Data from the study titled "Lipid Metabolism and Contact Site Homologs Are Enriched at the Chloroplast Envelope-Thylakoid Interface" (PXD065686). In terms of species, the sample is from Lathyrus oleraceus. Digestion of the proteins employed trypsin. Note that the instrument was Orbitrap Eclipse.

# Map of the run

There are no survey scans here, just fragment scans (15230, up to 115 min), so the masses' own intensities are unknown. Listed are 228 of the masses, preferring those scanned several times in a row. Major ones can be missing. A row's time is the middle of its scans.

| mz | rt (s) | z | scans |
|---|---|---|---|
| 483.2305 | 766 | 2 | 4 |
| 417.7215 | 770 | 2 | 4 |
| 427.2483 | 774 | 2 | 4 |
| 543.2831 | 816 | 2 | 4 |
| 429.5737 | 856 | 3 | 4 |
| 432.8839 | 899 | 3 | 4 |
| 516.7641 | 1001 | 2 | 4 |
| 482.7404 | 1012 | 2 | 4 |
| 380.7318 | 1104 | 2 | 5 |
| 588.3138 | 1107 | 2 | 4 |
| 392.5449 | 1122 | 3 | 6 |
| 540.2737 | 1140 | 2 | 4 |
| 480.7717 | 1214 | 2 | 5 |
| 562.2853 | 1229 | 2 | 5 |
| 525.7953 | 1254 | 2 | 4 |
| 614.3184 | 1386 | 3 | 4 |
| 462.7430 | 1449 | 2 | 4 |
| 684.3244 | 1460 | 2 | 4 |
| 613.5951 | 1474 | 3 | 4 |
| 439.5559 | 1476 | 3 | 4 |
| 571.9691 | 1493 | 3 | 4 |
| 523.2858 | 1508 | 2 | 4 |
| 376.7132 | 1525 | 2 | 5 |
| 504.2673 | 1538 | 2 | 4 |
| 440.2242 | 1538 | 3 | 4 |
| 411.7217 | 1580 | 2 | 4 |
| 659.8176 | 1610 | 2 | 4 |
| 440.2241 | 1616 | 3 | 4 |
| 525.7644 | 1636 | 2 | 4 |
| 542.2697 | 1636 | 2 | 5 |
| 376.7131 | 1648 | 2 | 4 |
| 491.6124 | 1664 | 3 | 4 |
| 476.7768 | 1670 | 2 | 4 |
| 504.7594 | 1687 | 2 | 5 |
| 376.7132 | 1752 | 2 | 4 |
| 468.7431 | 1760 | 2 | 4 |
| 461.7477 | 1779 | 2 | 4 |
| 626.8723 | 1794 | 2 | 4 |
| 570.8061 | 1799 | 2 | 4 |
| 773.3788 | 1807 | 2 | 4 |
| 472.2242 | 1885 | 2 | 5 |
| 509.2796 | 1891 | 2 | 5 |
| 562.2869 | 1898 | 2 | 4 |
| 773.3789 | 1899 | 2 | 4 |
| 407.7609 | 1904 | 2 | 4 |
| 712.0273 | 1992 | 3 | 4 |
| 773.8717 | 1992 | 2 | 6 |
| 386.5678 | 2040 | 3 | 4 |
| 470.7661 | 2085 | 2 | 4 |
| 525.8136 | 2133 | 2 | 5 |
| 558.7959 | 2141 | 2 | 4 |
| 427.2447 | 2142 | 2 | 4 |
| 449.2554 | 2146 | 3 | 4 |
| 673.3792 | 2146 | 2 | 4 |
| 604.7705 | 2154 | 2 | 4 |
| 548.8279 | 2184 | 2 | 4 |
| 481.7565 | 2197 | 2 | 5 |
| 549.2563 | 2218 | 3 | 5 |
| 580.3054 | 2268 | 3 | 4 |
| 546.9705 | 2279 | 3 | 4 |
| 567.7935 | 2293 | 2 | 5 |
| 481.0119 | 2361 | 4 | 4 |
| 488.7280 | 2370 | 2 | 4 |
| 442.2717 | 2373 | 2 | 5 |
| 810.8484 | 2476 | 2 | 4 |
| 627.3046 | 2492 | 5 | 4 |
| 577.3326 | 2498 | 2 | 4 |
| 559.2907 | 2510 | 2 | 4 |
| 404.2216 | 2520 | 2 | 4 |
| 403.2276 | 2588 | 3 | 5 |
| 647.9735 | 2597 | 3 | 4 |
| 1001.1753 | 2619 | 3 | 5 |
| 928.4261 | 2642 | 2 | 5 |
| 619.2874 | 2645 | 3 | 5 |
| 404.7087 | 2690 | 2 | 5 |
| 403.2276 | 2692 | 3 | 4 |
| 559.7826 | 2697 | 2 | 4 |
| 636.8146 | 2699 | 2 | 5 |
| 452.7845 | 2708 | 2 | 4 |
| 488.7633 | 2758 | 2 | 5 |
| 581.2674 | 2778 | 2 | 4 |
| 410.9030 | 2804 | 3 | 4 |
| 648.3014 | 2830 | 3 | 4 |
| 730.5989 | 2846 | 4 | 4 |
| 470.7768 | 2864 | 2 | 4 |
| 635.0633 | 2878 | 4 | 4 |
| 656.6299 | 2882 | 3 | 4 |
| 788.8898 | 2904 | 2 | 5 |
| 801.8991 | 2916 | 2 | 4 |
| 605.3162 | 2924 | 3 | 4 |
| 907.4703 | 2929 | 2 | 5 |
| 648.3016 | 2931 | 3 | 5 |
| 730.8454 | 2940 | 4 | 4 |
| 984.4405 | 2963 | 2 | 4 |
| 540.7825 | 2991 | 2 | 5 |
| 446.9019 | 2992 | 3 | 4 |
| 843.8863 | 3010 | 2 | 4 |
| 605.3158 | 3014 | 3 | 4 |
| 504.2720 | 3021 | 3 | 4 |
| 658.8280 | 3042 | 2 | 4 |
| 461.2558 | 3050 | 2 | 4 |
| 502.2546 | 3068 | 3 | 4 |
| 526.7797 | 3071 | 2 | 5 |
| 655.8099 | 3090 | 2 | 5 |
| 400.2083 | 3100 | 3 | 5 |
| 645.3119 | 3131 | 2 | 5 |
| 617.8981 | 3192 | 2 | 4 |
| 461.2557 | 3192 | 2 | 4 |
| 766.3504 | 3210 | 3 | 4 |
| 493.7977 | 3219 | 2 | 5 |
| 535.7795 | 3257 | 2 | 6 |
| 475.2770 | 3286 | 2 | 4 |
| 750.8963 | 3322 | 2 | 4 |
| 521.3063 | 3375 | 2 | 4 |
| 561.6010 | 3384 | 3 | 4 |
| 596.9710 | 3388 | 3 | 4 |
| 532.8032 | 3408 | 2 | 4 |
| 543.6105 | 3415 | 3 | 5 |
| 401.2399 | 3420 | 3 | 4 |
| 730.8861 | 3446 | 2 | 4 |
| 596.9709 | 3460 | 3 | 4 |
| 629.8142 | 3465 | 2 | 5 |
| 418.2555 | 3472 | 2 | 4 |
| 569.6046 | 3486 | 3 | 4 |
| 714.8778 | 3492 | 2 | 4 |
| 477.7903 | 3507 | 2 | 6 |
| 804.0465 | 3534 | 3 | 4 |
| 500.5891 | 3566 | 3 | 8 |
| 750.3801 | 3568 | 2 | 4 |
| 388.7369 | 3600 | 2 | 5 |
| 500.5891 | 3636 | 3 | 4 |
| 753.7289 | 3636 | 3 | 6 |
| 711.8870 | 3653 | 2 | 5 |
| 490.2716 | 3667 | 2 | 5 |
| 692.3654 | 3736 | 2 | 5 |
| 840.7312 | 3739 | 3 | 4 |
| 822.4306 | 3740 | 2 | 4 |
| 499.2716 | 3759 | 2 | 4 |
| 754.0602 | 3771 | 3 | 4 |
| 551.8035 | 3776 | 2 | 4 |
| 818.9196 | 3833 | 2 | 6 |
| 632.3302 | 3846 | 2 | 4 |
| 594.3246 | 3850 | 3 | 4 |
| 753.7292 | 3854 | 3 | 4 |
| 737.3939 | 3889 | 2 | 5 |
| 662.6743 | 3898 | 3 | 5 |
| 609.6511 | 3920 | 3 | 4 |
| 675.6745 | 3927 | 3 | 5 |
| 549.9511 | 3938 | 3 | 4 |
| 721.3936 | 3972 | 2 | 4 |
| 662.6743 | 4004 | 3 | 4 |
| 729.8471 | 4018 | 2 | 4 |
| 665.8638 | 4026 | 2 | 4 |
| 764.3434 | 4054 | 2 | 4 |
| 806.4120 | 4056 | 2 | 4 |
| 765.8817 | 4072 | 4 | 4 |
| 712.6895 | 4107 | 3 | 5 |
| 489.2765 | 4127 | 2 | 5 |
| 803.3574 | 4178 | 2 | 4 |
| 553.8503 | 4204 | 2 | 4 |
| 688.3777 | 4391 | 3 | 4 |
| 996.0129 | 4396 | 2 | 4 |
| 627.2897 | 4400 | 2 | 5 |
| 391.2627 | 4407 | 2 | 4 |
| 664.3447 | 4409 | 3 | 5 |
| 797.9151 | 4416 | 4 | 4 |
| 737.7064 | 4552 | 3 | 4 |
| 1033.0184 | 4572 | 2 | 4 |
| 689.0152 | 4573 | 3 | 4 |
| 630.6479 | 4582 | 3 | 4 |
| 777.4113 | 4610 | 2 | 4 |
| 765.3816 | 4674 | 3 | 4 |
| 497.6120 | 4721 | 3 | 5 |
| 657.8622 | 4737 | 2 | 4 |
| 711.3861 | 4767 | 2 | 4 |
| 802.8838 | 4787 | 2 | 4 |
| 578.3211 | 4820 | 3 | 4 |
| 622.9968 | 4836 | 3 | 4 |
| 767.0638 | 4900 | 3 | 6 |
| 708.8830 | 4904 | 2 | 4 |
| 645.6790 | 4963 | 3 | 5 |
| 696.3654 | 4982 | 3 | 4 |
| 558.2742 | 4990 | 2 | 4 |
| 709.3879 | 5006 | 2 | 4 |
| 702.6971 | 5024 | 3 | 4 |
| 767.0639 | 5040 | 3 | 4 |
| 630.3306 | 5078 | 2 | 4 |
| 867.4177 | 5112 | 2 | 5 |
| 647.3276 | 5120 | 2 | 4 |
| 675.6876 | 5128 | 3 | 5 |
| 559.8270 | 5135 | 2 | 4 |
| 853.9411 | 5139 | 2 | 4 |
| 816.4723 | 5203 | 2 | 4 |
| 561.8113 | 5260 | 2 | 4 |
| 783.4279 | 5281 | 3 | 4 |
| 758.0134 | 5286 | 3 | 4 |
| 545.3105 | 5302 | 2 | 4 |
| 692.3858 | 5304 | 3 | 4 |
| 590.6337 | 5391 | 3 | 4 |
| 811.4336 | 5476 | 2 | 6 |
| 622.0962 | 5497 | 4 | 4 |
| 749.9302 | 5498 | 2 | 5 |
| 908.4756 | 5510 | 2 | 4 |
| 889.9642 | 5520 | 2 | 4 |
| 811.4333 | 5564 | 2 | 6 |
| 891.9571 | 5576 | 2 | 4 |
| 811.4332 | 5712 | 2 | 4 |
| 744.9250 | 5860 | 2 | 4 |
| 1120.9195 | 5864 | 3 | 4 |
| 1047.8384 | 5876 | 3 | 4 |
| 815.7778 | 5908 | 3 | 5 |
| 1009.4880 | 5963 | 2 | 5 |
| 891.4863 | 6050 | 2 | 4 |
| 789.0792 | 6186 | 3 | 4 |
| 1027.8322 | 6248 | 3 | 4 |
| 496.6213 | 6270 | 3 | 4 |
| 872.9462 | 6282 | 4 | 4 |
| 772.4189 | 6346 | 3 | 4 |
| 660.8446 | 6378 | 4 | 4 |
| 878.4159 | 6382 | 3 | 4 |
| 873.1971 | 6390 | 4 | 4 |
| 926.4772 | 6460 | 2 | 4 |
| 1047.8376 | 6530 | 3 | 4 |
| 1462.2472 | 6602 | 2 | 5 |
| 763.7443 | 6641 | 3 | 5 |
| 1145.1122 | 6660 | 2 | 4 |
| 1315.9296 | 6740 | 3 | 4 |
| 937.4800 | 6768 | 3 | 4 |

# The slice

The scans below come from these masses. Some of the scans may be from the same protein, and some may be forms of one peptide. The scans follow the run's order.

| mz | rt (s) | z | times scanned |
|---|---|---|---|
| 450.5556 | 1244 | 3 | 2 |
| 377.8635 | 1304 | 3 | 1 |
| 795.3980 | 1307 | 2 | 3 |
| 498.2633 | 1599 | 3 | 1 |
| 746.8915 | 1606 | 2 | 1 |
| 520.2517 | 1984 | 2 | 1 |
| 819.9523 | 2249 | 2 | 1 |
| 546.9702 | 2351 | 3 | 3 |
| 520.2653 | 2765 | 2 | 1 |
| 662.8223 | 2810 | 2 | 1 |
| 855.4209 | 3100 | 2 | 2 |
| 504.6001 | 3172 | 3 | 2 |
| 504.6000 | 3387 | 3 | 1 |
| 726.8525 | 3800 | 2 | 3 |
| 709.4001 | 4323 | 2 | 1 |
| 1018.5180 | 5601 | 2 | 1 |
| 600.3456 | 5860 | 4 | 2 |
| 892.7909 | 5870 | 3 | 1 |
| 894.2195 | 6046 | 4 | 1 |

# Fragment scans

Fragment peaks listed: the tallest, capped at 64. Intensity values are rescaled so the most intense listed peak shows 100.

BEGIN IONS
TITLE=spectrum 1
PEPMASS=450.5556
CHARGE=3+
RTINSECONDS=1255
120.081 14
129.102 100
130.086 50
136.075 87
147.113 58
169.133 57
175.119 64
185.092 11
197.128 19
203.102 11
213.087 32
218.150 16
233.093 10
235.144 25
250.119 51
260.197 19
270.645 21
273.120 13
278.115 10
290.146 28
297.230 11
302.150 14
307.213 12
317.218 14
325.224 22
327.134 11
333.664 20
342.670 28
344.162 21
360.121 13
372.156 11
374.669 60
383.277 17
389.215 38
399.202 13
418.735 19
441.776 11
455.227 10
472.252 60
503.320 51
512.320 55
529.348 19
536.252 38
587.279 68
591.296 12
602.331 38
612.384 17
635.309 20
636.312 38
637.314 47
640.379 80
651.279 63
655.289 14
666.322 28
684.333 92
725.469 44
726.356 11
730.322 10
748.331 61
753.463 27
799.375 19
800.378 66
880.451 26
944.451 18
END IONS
Peaks accounted for: {"175.119": "y1", "290.146": "y2", "389.215": "y3", "536.252": "y4", "651.279": "y5", "748.331": "y6", "374.669": "y6^2+", "944.451": "y8", "278.115": "b2", "602.331": "b5", "273.120": "y2-NH3", "472.252": "y4-CH4SO", "587.279": "y5-CH4SO", "684.333": "y6-CH4SO", "730.322": "y6-H2O", "342.670": "y6-CH4SO^2+", "880.451": "y8-CH4SO", "250.119": "a2", "325.224": "KPV internal", "360.121": "PDM[Oxidation] internal", "136.075": "imm Y"}
Assignment: NYKPVPDM[Oxidation]VDR (confidence 99%)
Source protein: J domain-containing protein (KIW84_076178, A0A9D4VXD5)
Probably co-isolated: RLIEQLK, charge 2, m/z 450.29; its peaks: y1 147.113, y2 260.197, b3 383.277, b4 512.320, b5 640.379, b6 753.463

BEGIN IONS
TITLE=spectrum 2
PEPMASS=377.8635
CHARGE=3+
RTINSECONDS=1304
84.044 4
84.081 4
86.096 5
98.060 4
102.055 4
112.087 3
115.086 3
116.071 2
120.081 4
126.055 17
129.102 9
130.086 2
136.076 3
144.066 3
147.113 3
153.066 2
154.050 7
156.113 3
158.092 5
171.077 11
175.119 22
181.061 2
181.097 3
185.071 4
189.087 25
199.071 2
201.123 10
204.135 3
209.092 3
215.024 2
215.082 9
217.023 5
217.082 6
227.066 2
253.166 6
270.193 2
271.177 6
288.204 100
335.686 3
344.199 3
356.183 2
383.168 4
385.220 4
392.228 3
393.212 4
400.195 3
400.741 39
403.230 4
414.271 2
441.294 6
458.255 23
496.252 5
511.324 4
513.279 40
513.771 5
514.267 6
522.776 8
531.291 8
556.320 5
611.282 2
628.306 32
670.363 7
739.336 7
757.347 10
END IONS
Peaks accounted for: {"175.119": "y1", "288.204": "y2", "403.230": "y3", "531.291": "y4", "344.199": "y5^2+", "400.741": "y6^2+", "458.255": "y7^2+", "522.776": "y8^2+", "217.082": "b2", "158.092": "y1-NH3", "270.193": "y2-H2O", "271.177": "y2-NH3", "385.220": "y3-H2O", "513.279": "y4-H2O", "514.267": "y4-NH3", "670.363": "y5-NH3", "335.686": "y5-NH3^2+", "392.228": "y6-NH3^2+", "513.771": "y8-H2O^2+", "199.071": "b2-H2O", "189.087": "a2", "400.195": "RQD internal", "84.044": "imm E-H2O", "86.096": "imm L/I", "102.055": "imm E", "112.087": "imm R-NH3"}
Assignment: SEDLRQDLR (confidence 99%)
Source protein: Rhodanese domain-containing protein (KIW84_052980, A0A9D4WRC5)

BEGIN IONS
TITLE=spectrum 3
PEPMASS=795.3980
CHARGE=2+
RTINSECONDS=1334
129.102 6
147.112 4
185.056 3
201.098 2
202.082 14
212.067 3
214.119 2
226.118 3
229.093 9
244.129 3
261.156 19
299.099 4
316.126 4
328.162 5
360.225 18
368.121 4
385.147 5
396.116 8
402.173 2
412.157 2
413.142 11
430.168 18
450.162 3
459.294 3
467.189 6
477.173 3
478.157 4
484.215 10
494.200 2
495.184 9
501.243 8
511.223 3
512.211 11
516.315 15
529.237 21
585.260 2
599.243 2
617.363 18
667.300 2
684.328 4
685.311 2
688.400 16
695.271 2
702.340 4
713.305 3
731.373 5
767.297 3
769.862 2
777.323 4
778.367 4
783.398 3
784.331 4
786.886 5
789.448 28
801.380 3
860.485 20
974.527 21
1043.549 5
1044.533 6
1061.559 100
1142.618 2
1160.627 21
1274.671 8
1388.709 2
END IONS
Peaks accounted for: {"147.112": "y1", "261.156": "y2", "360.225": "y3", "459.294": "y4", "516.315": "y5", "617.363": "y6", "688.400": "y7", "789.448": "y8", "860.485": "y9", "974.527": "y10", "1061.559": "y11", "1160.627": "y12", "1274.671": "y13", "1388.709": "y14", "202.082": "b2", "316.126": "b3", "430.168": "b4", "529.237": "b5", "129.102": "y1-H2O", "244.129": "y2-NH3", "1043.549": "y11-H2O", "1044.533": "y11-NH3", "1142.618": "y12-H2O", "185.056": "b2-NH3", "299.099": "b3-NH3", "412.157": "b4-H2O", "413.142": "b4-NH3", "511.223": "b5-H2O", "512.211": "b5-NH3", "599.243": "b6-NH3", "402.173": "a4", "501.243": "a5", "786.886": "parent-NH3^2+", "201.098": "NN-CO internal", "214.119": "NV internal", "229.093": "NN internal", "328.162": "NNV internal"}
Assignment: SNNNVSNATATGVVNK (confidence 99%)
Source protein: a variant or close relative of Cytochrome f (petA, P00155)

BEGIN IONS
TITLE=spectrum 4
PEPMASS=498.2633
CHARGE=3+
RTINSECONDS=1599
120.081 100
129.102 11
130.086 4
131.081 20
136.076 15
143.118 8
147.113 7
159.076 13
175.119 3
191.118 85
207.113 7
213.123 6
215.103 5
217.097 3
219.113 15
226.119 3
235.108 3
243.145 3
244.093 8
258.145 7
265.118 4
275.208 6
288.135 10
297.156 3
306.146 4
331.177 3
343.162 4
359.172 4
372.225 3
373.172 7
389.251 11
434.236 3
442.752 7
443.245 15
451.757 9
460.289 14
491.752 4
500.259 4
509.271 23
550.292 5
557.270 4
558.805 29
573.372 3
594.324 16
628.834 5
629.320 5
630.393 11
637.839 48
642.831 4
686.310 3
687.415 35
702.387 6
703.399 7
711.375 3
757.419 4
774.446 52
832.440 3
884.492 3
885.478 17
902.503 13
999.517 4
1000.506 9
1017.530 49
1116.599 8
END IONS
Peaks accounted for: {"147.113": "y1", "275.208": "y2", "389.251": "y3", "460.289": "y4", "573.372": "y5", "630.393": "y6", "687.415": "y7", "774.446": "y8", "902.503": "y9", "451.757": "y9^2+", "1017.530": "y10", "509.271": "y10^2+", "1116.599": "y11", "558.805": "y11^2+", "594.324": "y12^2+", "637.839": "y13^2+", "711.375": "y14^2+", "219.113": "b2", "306.146": "b3", "129.102": "y1-H2O", "130.086": "y1-NH3", "372.225": "y3-NH3", "757.419": "y8-NH3", "884.492": "y9-H2O", "885.478": "y9-NH3", "442.752": "y9-H2O^2+", "443.245": "y9-NH3^2+", "999.517": "y10-H2O", "1000.506": "y10-NH3", "550.292": "y11-NH3^2+", "628.834": "y13-H2O^2+", "629.320": "y13-NH3^2+", "288.135": "b3-H2O", "359.172": "b4-H2O", "191.118": "a2", "131.081": "SA-CO internal", "159.076": "SA internal", "207.113": "FS-CO internal", "215.103": "VD internal", "217.097": "FS-H2O internal", "235.108": "FS internal", "243.145": "NK internal", "244.093": "DQ internal", "258.145": "SAV internal", "343.162": "VDQ internal", "373.172": "SAVD internal", "120.081": "imm F"}
Assignment: AFSAVDQSGGLANKK (confidence 99%)
Source protein: Rhodanese domain-containing protein (KIW84_052980, A0A9D4WRC5)

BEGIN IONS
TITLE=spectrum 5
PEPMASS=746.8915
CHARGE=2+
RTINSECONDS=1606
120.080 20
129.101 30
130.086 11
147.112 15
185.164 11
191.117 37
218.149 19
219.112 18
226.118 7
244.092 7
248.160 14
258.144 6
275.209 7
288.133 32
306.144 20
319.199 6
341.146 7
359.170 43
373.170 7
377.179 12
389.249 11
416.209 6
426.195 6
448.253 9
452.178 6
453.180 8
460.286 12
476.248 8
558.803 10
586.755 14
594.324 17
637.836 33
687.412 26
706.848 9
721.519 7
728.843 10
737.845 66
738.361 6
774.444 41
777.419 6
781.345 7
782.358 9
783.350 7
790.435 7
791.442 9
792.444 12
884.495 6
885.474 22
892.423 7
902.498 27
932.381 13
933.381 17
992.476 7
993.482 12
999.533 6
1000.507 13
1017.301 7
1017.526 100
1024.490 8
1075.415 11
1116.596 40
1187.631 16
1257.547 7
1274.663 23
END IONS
The same neutral mass as scan 4, at another charge and at about the same time. The peaks in common include scan 4's y7, y8, y9, y10, y11, y11^2+, y12^2+ and y13^2+.
Peaks accounted for: {"147.112": "y1", "275.209": "y2", "389.249": "y3", "460.286": "y4", "687.412": "y7", "774.444": "y8", "902.498": "y9", "1017.526": "y10", "1116.596": "y11", "558.803": "y11^2+", "1187.631": "y12", "594.324": "y12^2+", "1274.663": "y13", "637.836": "y13^2+", "219.112": "b2", "306.144": "b3", "377.179": "b4", "476.248": "b5", "129.101": "y1-H2O", "130.086": "y1-NH3", "884.495": "y9-H2O", "885.474": "y9-NH3", "1000.507": "y10-NH3", "288.133": "b3-H2O", "359.170": "b4-H2O", "191.117": "a2", "448.253": "a5", "244.092": "DQ internal", "258.144": "SAV internal", "373.170": "SAVD internal", "120.080": "imm F"}
Assignment: AFSAVDQSGGLANKK (confidence 99%)
Source protein: Rhodanese domain-containing protein (KIW84_052980, A0A9D4WRC5)

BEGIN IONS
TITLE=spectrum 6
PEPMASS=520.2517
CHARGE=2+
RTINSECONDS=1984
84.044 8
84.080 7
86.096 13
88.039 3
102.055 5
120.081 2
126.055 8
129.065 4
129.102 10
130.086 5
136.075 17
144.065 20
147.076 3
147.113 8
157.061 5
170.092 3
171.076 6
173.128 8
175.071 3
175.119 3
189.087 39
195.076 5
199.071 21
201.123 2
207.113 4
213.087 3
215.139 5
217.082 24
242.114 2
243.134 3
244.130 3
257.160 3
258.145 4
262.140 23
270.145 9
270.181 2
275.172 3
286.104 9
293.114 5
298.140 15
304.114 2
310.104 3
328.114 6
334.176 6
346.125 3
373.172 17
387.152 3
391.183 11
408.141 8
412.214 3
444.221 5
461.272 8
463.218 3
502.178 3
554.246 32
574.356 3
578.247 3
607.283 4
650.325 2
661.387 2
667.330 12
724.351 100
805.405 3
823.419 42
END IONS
Peaks accounted for: {"147.113": "y1", "262.140": "y2", "391.183": "y3", "554.246": "y4", "667.330": "y5", "724.351": "y6", "823.419": "y7", "412.214": "y7^2+", "217.082": "b2", "373.172": "b4", "129.102": "y1-H2O", "130.086": "y1-NH3", "244.130": "y2-H2O", "805.405": "y7-H2O", "199.071": "b2-H2O", "298.140": "b3-H2O", "88.039": "a1", "189.087": "a2", "173.128": "TV-CO internal", "201.123": "TV internal", "258.145": "TVG internal", "270.181": "VGL internal", "293.114": "YE internal", "334.176": "GLY internal", "408.141": "YED internal", "463.218": "GLYE internal", "84.044": "imm E-H2O", "84.080": "imm K-NH3", "86.096": "imm L/I", "102.055": "imm E", "136.075": "imm Y"}
Assignment: DTVGLYEDK (confidence 99%)
Source protein: Rhodanese domain-containing protein (KIW84_052980, A0A9D4WRC5)

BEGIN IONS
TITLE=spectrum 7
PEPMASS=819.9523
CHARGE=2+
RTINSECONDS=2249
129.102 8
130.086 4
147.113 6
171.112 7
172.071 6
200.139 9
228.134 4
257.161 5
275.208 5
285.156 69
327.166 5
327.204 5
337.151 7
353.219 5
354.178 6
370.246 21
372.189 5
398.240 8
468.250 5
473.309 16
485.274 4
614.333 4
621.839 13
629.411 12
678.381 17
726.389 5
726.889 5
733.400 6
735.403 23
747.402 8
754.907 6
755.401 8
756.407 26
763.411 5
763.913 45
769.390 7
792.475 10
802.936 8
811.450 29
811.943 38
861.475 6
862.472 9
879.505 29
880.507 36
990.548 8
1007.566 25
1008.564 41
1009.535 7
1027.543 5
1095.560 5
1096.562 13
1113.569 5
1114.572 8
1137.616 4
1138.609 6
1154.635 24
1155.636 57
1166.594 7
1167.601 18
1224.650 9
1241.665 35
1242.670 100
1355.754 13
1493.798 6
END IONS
Peaks accounted for: {"147.113": "y1", "275.208": "y2", "473.309": "y4", "629.411": "y5", "792.475": "y6", "879.505": "y7", "1007.566": "y8", "1154.635": "y9", "1241.665": "y10", "763.411": "y13^2+", "171.112": "b2", "285.156": "b3", "398.240": "b4", "485.274": "b5", "1166.594": "b10", "129.102": "y1-H2O", "130.086": "y1-NH3", "862.472": "y7-NH3", "990.548": "y8-NH3", "1137.616": "y9-NH3", "1224.650": "y10-NH3", "726.389": "y12-NH3^2+", "468.250": "b5-NH3", "614.333": "b6-H2O", "257.161": "a3", "370.246": "a4", "1138.609": "a10", "327.204": "PTK internal", "372.189": "GNLS internal", "726.889": "y12-NH3^2+ isotope"}
Assignment: IGNLSFQSYRPTKK (confidence 99%)
Source protein: Cytochrome f (petA, P00155)

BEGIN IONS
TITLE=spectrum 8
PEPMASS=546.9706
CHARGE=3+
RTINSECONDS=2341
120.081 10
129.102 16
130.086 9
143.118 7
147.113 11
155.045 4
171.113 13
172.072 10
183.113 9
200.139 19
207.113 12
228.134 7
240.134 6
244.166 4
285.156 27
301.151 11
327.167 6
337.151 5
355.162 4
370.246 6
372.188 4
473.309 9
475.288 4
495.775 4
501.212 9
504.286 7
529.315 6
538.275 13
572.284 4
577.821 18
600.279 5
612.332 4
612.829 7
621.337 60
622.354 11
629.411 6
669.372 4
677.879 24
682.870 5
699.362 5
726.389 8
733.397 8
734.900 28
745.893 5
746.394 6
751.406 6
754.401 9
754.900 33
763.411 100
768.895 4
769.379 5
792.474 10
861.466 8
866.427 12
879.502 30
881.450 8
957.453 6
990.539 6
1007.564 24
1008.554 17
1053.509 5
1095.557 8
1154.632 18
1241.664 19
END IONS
Same neutral mass as scan 7, at another charge, but 2 min later. Recurring here: scan 7's y4, y5, y6, y7, y8, y9, y10 and y13^2+.
Peaks accounted for: {"147.113": "y1", "473.309": "y4", "629.411": "y5", "792.474": "y6", "879.502": "y7", "1007.564": "y8", "504.286": "y8^2+", "1154.632": "y9", "577.821": "y9^2+", "1241.664": "y10", "621.337": "y10^2+", "677.879": "y11^2+", "734.900": "y12^2+", "763.411": "y13^2+", "171.113": "b2", "285.156": "b3", "129.102": "y1-H2O", "130.086": "y1-NH3", "990.539": "y8-NH3", "495.775": "y8-NH3^2+", "612.332": "y10-H2O^2+", "612.829": "y10-NH3^2+", "726.389": "y12-NH3^2+", "754.401": "y13-H2O^2+", "754.900": "y13-NH3^2+", "143.118": "a2", "172.072": "GN internal", "200.139": "NL-CO internal", "228.134": "NL internal", "372.188": "GNLS internal", "120.081": "imm F"}
Assignment: IGNLSFQSYRPTKK (confidence 99%)
Source protein: Cytochrome f (petA, P00155)

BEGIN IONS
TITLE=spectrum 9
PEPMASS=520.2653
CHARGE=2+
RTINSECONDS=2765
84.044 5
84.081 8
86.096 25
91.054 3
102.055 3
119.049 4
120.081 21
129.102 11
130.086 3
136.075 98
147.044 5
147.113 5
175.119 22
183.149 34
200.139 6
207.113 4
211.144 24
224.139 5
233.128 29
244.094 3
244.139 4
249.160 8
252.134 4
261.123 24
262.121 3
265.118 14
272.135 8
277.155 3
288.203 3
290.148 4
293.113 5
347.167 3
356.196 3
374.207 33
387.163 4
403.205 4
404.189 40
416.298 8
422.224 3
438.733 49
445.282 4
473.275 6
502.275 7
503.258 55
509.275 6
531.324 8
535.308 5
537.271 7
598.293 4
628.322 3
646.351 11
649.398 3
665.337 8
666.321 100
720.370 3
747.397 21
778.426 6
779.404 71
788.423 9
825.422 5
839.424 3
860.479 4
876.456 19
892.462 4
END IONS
Peaks accounted for: {"175.119": "y1", "290.148": "y2", "347.167": "y3", "404.189": "y4", "503.258": "y5", "252.134": "y5^2+", "666.321": "y6", "779.404": "y7", "876.456": "y8", "438.733": "y8^2+", "261.123": "b2", "374.207": "b3", "537.271": "b4", "272.135": "y2-H2O", "387.163": "y4-NH3", "356.196": "b3-H2O", "233.128": "a2", "509.275": "a4", "183.149": "PL-CO internal", "211.144": "PL internal", "249.160": "LY-CO internal", "277.155": "LY internal", "473.275": "PLYV internal", "86.096": "imm L/I", "136.075": "imm Y"}
Assignment: YPLYVGGN[Deamidated]R (confidence 95%)
Source protein: Cytochrome f (petA, P00155)

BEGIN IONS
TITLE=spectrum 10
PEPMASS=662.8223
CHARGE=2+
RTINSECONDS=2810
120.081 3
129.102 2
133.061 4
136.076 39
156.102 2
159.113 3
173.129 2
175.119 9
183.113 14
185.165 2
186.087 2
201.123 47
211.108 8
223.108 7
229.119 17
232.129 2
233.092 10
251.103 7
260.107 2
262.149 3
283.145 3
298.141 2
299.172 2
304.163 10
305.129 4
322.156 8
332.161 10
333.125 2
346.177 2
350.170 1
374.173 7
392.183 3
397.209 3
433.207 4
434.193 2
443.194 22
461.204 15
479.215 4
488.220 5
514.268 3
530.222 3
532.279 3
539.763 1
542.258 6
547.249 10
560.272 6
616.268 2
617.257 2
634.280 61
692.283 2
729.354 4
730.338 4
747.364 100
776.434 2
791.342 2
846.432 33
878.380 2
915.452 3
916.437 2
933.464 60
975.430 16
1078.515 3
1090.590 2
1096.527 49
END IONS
Peaks accounted for: {"175.119": "y1", "304.163": "y2", "433.207": "y3", "547.249": "y4", "634.280": "y5", "747.364": "y6", "846.432": "y7", "933.464": "y8", "1096.527": "y9", "229.119": "b2", "392.183": "b3", "479.215": "b4", "530.222": "y4-NH3", "616.268": "y5-H2O", "617.257": "y5-NH3", "729.354": "y6-H2O", "730.338": "y6-NH3", "915.452": "y8-H2O", "916.437": "y8-NH3", "1078.515": "y9-H2O", "539.763": "y9-H2O^2+", "211.108": "b2-H2O", "374.173": "b3-H2O", "461.204": "b4-H2O", "560.272": "b5-H2O", "201.123": "a2", "223.108": "YS-CO internal", "233.092": "YS-H2O internal", "251.103": "YS internal", "332.161": "VYS-H2O internal", "350.170": "VYS internal", "136.076": "imm Y"}
Assignment: EVYSVLSNEER (confidence 99%)
Source protein: J domain-containing protein (KIW84_076178, A0A9D4VXD5)

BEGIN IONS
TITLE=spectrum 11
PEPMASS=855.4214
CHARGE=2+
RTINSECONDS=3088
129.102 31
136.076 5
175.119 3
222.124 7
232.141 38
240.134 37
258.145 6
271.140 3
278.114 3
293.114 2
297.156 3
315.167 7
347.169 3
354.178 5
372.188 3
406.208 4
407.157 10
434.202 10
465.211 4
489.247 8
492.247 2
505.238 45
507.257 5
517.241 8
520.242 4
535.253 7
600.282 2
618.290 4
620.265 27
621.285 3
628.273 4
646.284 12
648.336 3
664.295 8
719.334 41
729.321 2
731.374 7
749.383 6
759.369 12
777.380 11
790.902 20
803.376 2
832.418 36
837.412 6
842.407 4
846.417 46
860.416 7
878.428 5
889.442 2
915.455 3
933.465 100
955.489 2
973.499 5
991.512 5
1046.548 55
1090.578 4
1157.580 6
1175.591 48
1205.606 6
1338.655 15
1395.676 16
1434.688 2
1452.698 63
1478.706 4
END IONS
Peaks accounted for: {"175.119": "y1", "232.141": "y2", "347.169": "y3", "434.202": "y4", "505.238": "y5", "620.265": "y6", "719.334": "y7", "832.418": "y8", "933.465": "y9", "1046.548": "y10", "1175.591": "y11", "1338.655": "y12", "1395.676": "y13", "1452.698": "y14", "790.902": "y15^2+", "258.145": "b2", "315.167": "b3", "372.188": "b4", "535.253": "b5", "664.295": "b6", "777.380": "b7", "878.428": "b8", "991.512": "b9", "1090.578": "b10", "1205.606": "b11", "1478.706": "b14", "915.455": "y9-H2O", "1157.580": "y11-H2O", "1434.688": "y14-H2O", "240.134": "b2-H2O", "297.156": "b3-H2O", "354.178": "b4-H2O", "517.241": "b5-H2O", "646.284": "b6-H2O", "759.369": "b7-H2O", "860.416": "b8-H2O", "973.499": "b9-H2O", "507.257": "a5", "749.383": "a7", "846.417": "parent-H2O^2+", "278.114": "GGY internal", "293.114": "YE internal", "406.208": "KGGY internal", "407.157": "GGYE internal", "136.076": "imm Y"}
Assignment: EKGGYEITIVDASDGR (confidence 99%)
Source protein: a variant or close relative of Cytochrome f (petA, P00155)

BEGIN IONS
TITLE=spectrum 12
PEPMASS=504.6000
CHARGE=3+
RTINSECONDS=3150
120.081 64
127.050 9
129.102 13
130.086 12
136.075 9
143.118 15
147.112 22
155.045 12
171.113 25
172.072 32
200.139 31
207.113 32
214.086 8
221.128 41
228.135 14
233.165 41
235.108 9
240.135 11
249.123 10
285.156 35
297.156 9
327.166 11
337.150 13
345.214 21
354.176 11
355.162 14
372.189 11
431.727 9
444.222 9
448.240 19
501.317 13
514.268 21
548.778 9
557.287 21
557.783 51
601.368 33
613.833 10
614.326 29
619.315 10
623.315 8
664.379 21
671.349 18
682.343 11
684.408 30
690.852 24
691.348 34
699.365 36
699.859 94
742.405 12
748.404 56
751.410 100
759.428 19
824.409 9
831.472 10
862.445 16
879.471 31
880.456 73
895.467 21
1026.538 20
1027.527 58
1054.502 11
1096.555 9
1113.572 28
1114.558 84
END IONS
Compared with scan 8, the neutral mass is about 127.11 Da lighter. The peaks in common include that scan's b2, b3 and y1. Moved by the same mass, divided by the ion's charge: scan 8's y8 to 880.456 (y7 here), y9 to 1027.527 (y8 here), y9^2+ to 514.268 (y8^2+ here), y10 to 1114.558 (y9 here), y10^2+ to 557.783 (y9^2+ here).
Peaks accounted for: {"147.112": "y1", "345.214": "y3", "501.317": "y4", "664.379": "y5", "751.410": "y6", "880.456": "y7", "1027.527": "y8", "514.268": "y8^2+", "1114.558": "y9", "557.783": "y9^2+", "614.326": "y10^2+", "671.349": "y11^2+", "699.859": "y12^2+", "171.113": "b2", "285.156": "b3", "129.102": "y1-H2O", "130.086": "y1-NH3", "862.445": "y7-H2O", "431.727": "y7-H2O^2+", "1096.555": "y9-H2O", "548.778": "y9-H2O^2+", "690.852": "y12-H2O^2+", "691.348": "y12-NH3^2+", "143.118": "a2", "172.072": "GN internal", "200.139": "NL-CO internal", "207.113": "SF-CO internal", "228.135": "NL internal", "235.108": "SF internal", "372.189": "GNLS internal", "120.081": "imm F", "136.075": "imm Y"}
Assignment: IGNLSFQ[Deamidated]SYRPTK (confidence 98%)
Source protein: Cytochrome f (petA, P00155)

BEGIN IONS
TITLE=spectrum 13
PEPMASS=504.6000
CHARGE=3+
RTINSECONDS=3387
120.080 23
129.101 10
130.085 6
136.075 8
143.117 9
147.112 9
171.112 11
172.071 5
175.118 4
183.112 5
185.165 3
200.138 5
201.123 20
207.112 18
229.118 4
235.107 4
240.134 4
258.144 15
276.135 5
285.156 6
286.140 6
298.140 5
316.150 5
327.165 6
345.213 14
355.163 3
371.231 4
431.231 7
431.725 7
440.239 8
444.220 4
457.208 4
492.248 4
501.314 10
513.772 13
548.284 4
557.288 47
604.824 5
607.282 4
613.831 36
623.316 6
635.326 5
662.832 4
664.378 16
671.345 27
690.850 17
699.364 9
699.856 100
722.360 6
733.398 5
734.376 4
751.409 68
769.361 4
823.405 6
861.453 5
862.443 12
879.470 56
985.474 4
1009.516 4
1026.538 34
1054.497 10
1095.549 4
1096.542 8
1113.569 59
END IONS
Same precursor as scan 12, but 4 min later. A modification may sit on another residue here, which would move the fragments between the two sites. The peaks in common include that scan's b2, y1, y3, y4, y5, y6, y11^2+ and y12^2+.
Peaks accounted for: {"147.112": "y1", "345.213": "y3", "501.314": "y4", "664.378": "y5", "751.409": "y6", "879.470": "y7", "440.239": "y7^2+", "1026.538": "y8", "513.772": "y8^2+", "1113.569": "y9", "557.288": "y9^2+", "613.831": "y10^2+", "671.345": "y11^2+", "699.856": "y12^2+", "171.112": "b2", "286.140": "b3", "129.101": "y1-H2O", "130.085": "y1-NH3", "733.398": "y6-H2O", "861.453": "y7-H2O", "862.443": "y7-NH3", "431.231": "y7-H2O^2+", "431.725": "y7-NH3^2+", "1009.516": "y8-NH3", "1095.549": "y9-H2O", "1096.542": "y9-NH3", "548.284": "y9-H2O^2+", "604.824": "y10-H2O^2+", "662.832": "y11-NH3^2+", "690.850": "y12-H2O^2+", "143.117": "a2", "258.144": "a3", "183.112": "LS-H2O internal", "201.123": "LS internal", "207.112": "SF-CO internal", "229.118": "N[Deamidated]L internal", "235.107": "SF internal", "276.135": "FQ internal", "298.140": "N[Deamidated]LS-H2O internal", "316.150": "N[Deamidated]LS internal", "120.080": "imm F", "136.075": "imm Y"}
Assignment: IGN[Deamidated]LSFQSYRPTK (confidence 99%)
Source protein: Cytochrome f (petA, P00155)

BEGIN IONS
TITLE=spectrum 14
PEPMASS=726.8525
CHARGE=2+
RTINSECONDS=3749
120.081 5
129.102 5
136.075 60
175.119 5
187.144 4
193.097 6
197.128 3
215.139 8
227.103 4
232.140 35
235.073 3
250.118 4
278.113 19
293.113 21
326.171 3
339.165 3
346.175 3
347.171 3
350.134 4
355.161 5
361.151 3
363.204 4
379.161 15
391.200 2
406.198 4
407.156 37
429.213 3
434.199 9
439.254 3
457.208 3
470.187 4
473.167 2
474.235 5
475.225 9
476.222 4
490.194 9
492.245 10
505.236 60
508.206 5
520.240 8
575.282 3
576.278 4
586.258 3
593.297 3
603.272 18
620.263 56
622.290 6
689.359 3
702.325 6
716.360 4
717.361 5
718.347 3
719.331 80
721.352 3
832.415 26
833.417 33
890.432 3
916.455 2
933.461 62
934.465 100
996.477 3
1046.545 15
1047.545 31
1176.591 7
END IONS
Against scan 11, the neutral mass is about 257.14 Da lighter. Recurring here: scan 11's y3, y4, y5, y6, y7, y8, y9 and y10. Moved by the same mass: scan 11's b5 to 278.113 (b3 here), b6 to 407.156 (b4 here), b7 to 520.240 (b5 here).
Peaks accounted for: {"175.119": "y1", "232.140": "y2", "347.171": "y3", "434.199": "y4", "505.236": "y5", "620.263": "y6", "719.331": "y7", "832.415": "y8", "933.461": "y9", "1046.545": "y10", "278.113": "b3", "407.156": "b4", "520.240": "b5", "603.272": "b6-H2O", "716.360": "b7-H2O", "250.118": "a3", "379.161": "a4", "492.245": "a5", "187.144": "IT-CO internal", "197.128": "IT-H2O internal", "215.139": "IT internal", "293.113": "YE internal", "350.134": "GYE internal", "406.198": "YEI internal", "136.075": "imm Y"}
Assignment: GGYEITIVDASDGR (confidence 99%)
Source protein: a variant or close relative of Cytochrome f (petA, P00155)

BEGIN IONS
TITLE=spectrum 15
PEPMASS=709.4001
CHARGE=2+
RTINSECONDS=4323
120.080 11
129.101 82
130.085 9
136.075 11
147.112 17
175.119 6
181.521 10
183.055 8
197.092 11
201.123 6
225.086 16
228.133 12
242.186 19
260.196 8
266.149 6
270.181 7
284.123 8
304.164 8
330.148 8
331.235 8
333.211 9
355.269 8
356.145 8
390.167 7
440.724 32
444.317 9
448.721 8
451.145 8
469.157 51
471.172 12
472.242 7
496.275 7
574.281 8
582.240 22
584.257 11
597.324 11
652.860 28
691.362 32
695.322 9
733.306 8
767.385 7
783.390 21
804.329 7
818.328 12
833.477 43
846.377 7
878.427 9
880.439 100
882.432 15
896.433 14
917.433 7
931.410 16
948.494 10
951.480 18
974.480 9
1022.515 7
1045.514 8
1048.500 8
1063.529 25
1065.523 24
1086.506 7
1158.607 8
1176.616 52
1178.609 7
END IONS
Peaks accounted for: {"147.112": "y1", "260.196": "y2", "331.235": "y3", "444.317": "y4", "833.477": "y7", "948.494": "y8", "1063.529": "y9", "1176.616": "y10", "652.860": "y11^2+", "242.186": "b2", "355.269": "b3", "974.480": "b8", "1158.607": "b10", "129.101": "y1-H2O", "130.085": "y1-NH3", "1045.514": "y9-H2O", "390.167": "PYE internal", "472.242": "KLDD internal", "136.075": "imm Y"}
Assignment: IKLDDPYEIALK (confidence 99%)
Source protein: J domain-containing protein (KIW84_076178, A0A9D4VXD5)

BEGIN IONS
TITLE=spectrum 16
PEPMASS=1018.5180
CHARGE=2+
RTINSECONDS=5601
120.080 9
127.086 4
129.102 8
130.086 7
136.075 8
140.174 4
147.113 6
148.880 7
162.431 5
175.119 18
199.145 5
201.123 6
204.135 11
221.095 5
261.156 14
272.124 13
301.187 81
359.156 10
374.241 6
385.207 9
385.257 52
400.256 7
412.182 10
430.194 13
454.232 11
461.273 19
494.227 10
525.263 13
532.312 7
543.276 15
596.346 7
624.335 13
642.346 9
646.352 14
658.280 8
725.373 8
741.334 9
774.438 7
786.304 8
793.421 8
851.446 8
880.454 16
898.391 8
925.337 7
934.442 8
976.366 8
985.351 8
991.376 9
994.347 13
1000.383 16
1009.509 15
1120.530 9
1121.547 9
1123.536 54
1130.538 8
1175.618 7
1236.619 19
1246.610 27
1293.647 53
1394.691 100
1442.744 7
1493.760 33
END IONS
Peaks accounted for: {"147.113": "y1", "261.156": "y2", "374.241": "y3", "461.273": "y4", "532.312": "y5", "646.352": "y6", "793.421": "y7", "880.454": "y8", "1123.536": "y10", "1236.619": "y11", "1293.647": "y12", "1394.691": "y13", "1493.760": "y14", "430.194": "b5", "543.276": "b6", "642.346": "b7", "129.102": "y1-H2O", "130.086": "y1-NH3", "412.182": "b5-H2O", "525.263": "b6-H2O", "624.335": "b7-H2O", "201.123": "VT internal", "272.124": "VGD internal", "359.156": "SVGD internal", "385.207": "VGDL internal", "120.080": "imm F"}
Assignment: ASVGDLVTGINESFNASINK (confidence 99%)
Source protein: Rhodanese domain-containing protein (KIW84_052980, A0A9D4WRC5)

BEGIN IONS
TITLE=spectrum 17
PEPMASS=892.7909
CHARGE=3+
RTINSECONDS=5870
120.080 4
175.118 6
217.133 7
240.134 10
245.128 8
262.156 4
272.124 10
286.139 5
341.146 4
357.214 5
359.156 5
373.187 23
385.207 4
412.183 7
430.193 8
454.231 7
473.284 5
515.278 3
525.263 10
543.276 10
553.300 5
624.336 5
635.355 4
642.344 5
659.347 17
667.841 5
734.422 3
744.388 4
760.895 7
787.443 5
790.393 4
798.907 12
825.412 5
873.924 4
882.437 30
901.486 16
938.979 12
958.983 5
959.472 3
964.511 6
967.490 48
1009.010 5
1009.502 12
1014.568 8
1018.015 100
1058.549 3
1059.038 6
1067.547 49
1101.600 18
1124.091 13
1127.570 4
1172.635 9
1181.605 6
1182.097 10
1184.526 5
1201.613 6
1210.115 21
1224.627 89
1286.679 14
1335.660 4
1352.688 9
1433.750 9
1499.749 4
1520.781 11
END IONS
Against scan 16, this peptide measures about 640.33 Da heavier. Shared peaks include scan 16's b5, b6 and b7. Moved by the same mass: that scan's y1 to 787.443 (y7 here), y2 to 901.486 (y8 here), y3 to 1014.568 (y9 here), y4 to 1101.600 (y10 here), y5 to 1172.635 (y11 here).
Peaks accounted for: {"175.118": "y1", "473.284": "y4", "659.347": "y6", "787.443": "y7", "901.486": "y8", "1014.568": "y9", "1101.600": "y10", "1172.635": "y11", "1286.679": "y12", "1433.750": "y13", "1520.781": "y14", "760.895": "y14^2+", "825.412": "y15^2+", "882.437": "y16^2+", "938.979": "y17^2+", "967.490": "y18^2+", "1018.015": "y19^2+", "1067.547": "y20^2+", "1124.091": "y21^2+", "1181.605": "y22^2+", "1210.115": "y23^2+", "430.193": "b5", "543.276": "b6", "642.344": "b7", "873.924": "y16-NH3^2+", "958.983": "y18-NH3^2+", "1009.010": "y19-H2O^2+", "1058.549": "y20-H2O^2+", "1059.038": "y20-NH3^2+", "240.134": "b3-H2O", "412.183": "b5-H2O", "525.263": "b6-H2O", "624.336": "b7-H2O", "272.124": "VGD internal", "286.139": "GDL internal", "359.156": "SVGD internal", "385.207": "VGDL internal", "120.080": "imm F", "1182.097": "y22^2+ isotope"}
Assignment: ASVGDLVTGINESFNASINKGENALR (confidence 99%)
Source protein: Rhodanese domain-containing protein (KIW84_052980, A0A9D4WRC5)

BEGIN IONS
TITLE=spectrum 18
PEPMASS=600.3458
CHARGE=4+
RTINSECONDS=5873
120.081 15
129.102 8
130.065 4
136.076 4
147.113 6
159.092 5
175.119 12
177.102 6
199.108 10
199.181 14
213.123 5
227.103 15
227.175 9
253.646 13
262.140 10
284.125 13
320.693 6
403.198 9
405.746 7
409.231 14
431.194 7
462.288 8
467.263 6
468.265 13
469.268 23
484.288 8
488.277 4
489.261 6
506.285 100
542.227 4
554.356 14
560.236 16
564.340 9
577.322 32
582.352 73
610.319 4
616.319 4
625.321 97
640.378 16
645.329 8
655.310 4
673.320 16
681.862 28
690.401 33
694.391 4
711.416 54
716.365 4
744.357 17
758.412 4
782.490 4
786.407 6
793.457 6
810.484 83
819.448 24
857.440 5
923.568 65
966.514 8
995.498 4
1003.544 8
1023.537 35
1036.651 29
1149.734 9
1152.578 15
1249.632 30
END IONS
Peaks accounted for: {"175.119": "y1", "409.231": "y3", "506.285": "y4", "253.646": "y4^2+", "577.322": "y5", "690.401": "y6", "819.448": "y7", "966.514": "y8", "1023.537": "y9", "1152.578": "y10", "1249.632": "y11", "625.321": "y11^2+", "681.862": "y12^2+", "484.288": "b5", "640.378": "b7", "320.693": "b7^2+", "711.416": "b8", "810.484": "b9", "405.746": "b9^2+", "923.568": "b10", "462.288": "b10^2+", "1036.651": "b11", "1149.734": "b12", "489.261": "y4-NH3", "616.319": "y11-H2O^2+", "120.081": "b3-H2O^2+", "467.263": "b5-NH3", "694.391": "b8-NH3", "793.457": "b9-NH3", "782.490": "a9", "199.108": "PE-CO internal", "199.181": "LI-CO internal", "227.103": "PE internal", "227.175": "LI internal", "284.125": "PEG internal", "431.194": "PEGF internal", "560.236": "PEGFE internal", "673.320": "PEGFEL internal"}
Assignment: KGALNVGAVLILPEGFELAPPHR (confidence 99%)
Source protein: Cytochrome f (petA, P00155)

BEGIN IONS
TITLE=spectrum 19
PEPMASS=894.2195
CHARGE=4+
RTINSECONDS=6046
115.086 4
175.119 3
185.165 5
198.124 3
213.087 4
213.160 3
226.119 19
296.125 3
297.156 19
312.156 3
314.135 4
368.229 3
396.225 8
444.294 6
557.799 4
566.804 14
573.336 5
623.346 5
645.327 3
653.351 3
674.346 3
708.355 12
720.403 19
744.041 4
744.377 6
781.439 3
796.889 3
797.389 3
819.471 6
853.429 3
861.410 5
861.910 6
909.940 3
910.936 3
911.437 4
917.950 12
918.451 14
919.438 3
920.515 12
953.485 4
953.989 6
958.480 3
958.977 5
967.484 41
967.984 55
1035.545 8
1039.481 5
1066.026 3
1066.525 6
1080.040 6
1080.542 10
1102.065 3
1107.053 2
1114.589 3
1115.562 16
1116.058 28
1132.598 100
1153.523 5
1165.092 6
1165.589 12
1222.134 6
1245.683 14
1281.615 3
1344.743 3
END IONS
Peaks accounted for: {"175.119": "y1", "444.294": "y4", "573.336": "y5", "720.403": "y6", "819.471": "y7", "920.515": "y8", "1035.545": "y9", "1132.598": "y10", "566.804": "y10^2+", "1245.683": "y11", "623.346": "y11^2+", "1344.743": "y12", "213.160": "b2", "1039.481": "b9", "1153.523": "b10", "1281.615": "b11", "796.889": "b14^2+", "853.429": "b15^2+", "917.950": "b16^2+", "967.484": "b17^2+", "645.327": "b17^3+", "1080.040": "b19^2+", "1115.562": "b20^2+", "744.041": "b20^3+", "1165.092": "b21^2+", "1114.589": "y10-H2O", "557.799": "y10-H2O^2+", "958.480": "b17-H2O^2+", "958.977": "b17-NH3^2+", "1107.053": "b20-NH3^2+", "185.165": "a2", "198.124": "PQ-CO internal", "213.087": "PD internal", "226.119": "PQ internal", "296.125": "PDT-H2O internal", "297.156": "PQA internal", "312.156": "PVD internal", "314.135": "PDT internal", "396.225": "VPQA internal", "653.351": "PVDIEV internal", "744.377": "b20^3+ isotope", "797.389": "b14^2+ isotope", "918.451": "b16^2+ isotope", "967.984": "b17^2+ isotope", "1080.542": "b19^2+ isotope", "1116.058": "b20^2+ isotope", "1165.589": "b21^2+ isotope"}
Assignment: IVC[Carbamidomethyl]ANC[Carbamidomethyl]HLANKPVDIEVPQAVLPDTVFEAVVR (confidence 99%)
Source protein: Cytochrome f (petA, P00155)

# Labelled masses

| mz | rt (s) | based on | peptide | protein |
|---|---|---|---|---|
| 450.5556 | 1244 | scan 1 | NYKPVPDM[Oxidation]VDR | J domain-containing protein (A0A9D4VXD5) |
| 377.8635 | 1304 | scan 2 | SEDLRQDLR | Rhodanese domain-containing protein (A0A9D4WRC5) |
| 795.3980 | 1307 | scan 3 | SNNNVSNATATGVVNK | a variant or close relative of petA |
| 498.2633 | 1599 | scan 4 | AFSAVDQSGGLANKK | Rhodanese domain-containing protein (A0A9D4WRC5) |
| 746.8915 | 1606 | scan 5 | AFSAVDQSGGLANKK | Rhodanese domain-containing protein (A0A9D4WRC5) |
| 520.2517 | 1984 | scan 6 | DTVGLYEDK | Rhodanese domain-containing protein (A0A9D4WRC5) |
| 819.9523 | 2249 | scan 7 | IGNLSFQSYRPTKK | petA |
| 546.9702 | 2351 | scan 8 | IGNLSFQSYRPTKK | petA |
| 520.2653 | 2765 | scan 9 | YPLYVGGN[Deamidated]R | petA |
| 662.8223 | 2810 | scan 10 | EVYSVLSNEER | J domain-containing protein (A0A9D4VXD5) |
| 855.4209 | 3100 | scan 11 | EKGGYEITIVDASDGR | a variant or close relative of petA |
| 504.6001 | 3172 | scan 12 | IGNLSFQ[Deamidated]SYRPTK | petA |
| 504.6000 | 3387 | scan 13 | IGN[Deamidated]LSFQSYRPTK | petA |
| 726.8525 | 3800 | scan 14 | GGYEITIVDASDGR | a variant or close relative of petA |
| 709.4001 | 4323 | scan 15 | IKLDDPYEIALK | J domain-containing protein (A0A9D4VXD5) |
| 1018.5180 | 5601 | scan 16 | ASVGDLVTGINESFNASINK | Rhodanese domain-containing protein (A0A9D4WRC5) |
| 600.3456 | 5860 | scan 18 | KGALNVGAVLILPEGFELAPPHR | petA |
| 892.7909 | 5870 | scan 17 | ASVGDLVTGINESFNASINKGENALR | Rhodanese domain-containing protein (A0A9D4WRC5) |
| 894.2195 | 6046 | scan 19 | IVC[Carbamidomethyl]ANC[Carbamidomethyl]HLANKPVDIEVPQAVLPDTVFEAVVR | petA |

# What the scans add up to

- Scans 1, 10 and 15: 3 peptides of J domain-containing protein (KIW84_076178, A0A9D4VXD5). These scans cover residues 183-193 and 215-237 of its 276 residues.
- Scans 2, 4, 5, 6, 16 and 17: 5 peptides of Rhodanese domain-containing protein (KIW84_052980, A0A9D4WRC5). These scans cover residues 142-167, 195-209, 267-275 and 538-546 of its 618 residues.
- Scans 3, 7, 8, 9, 11, 12, 13, 14, 18 and 19: 8 peptides of Cytochrome f (petA, P00155) or of its close relatives.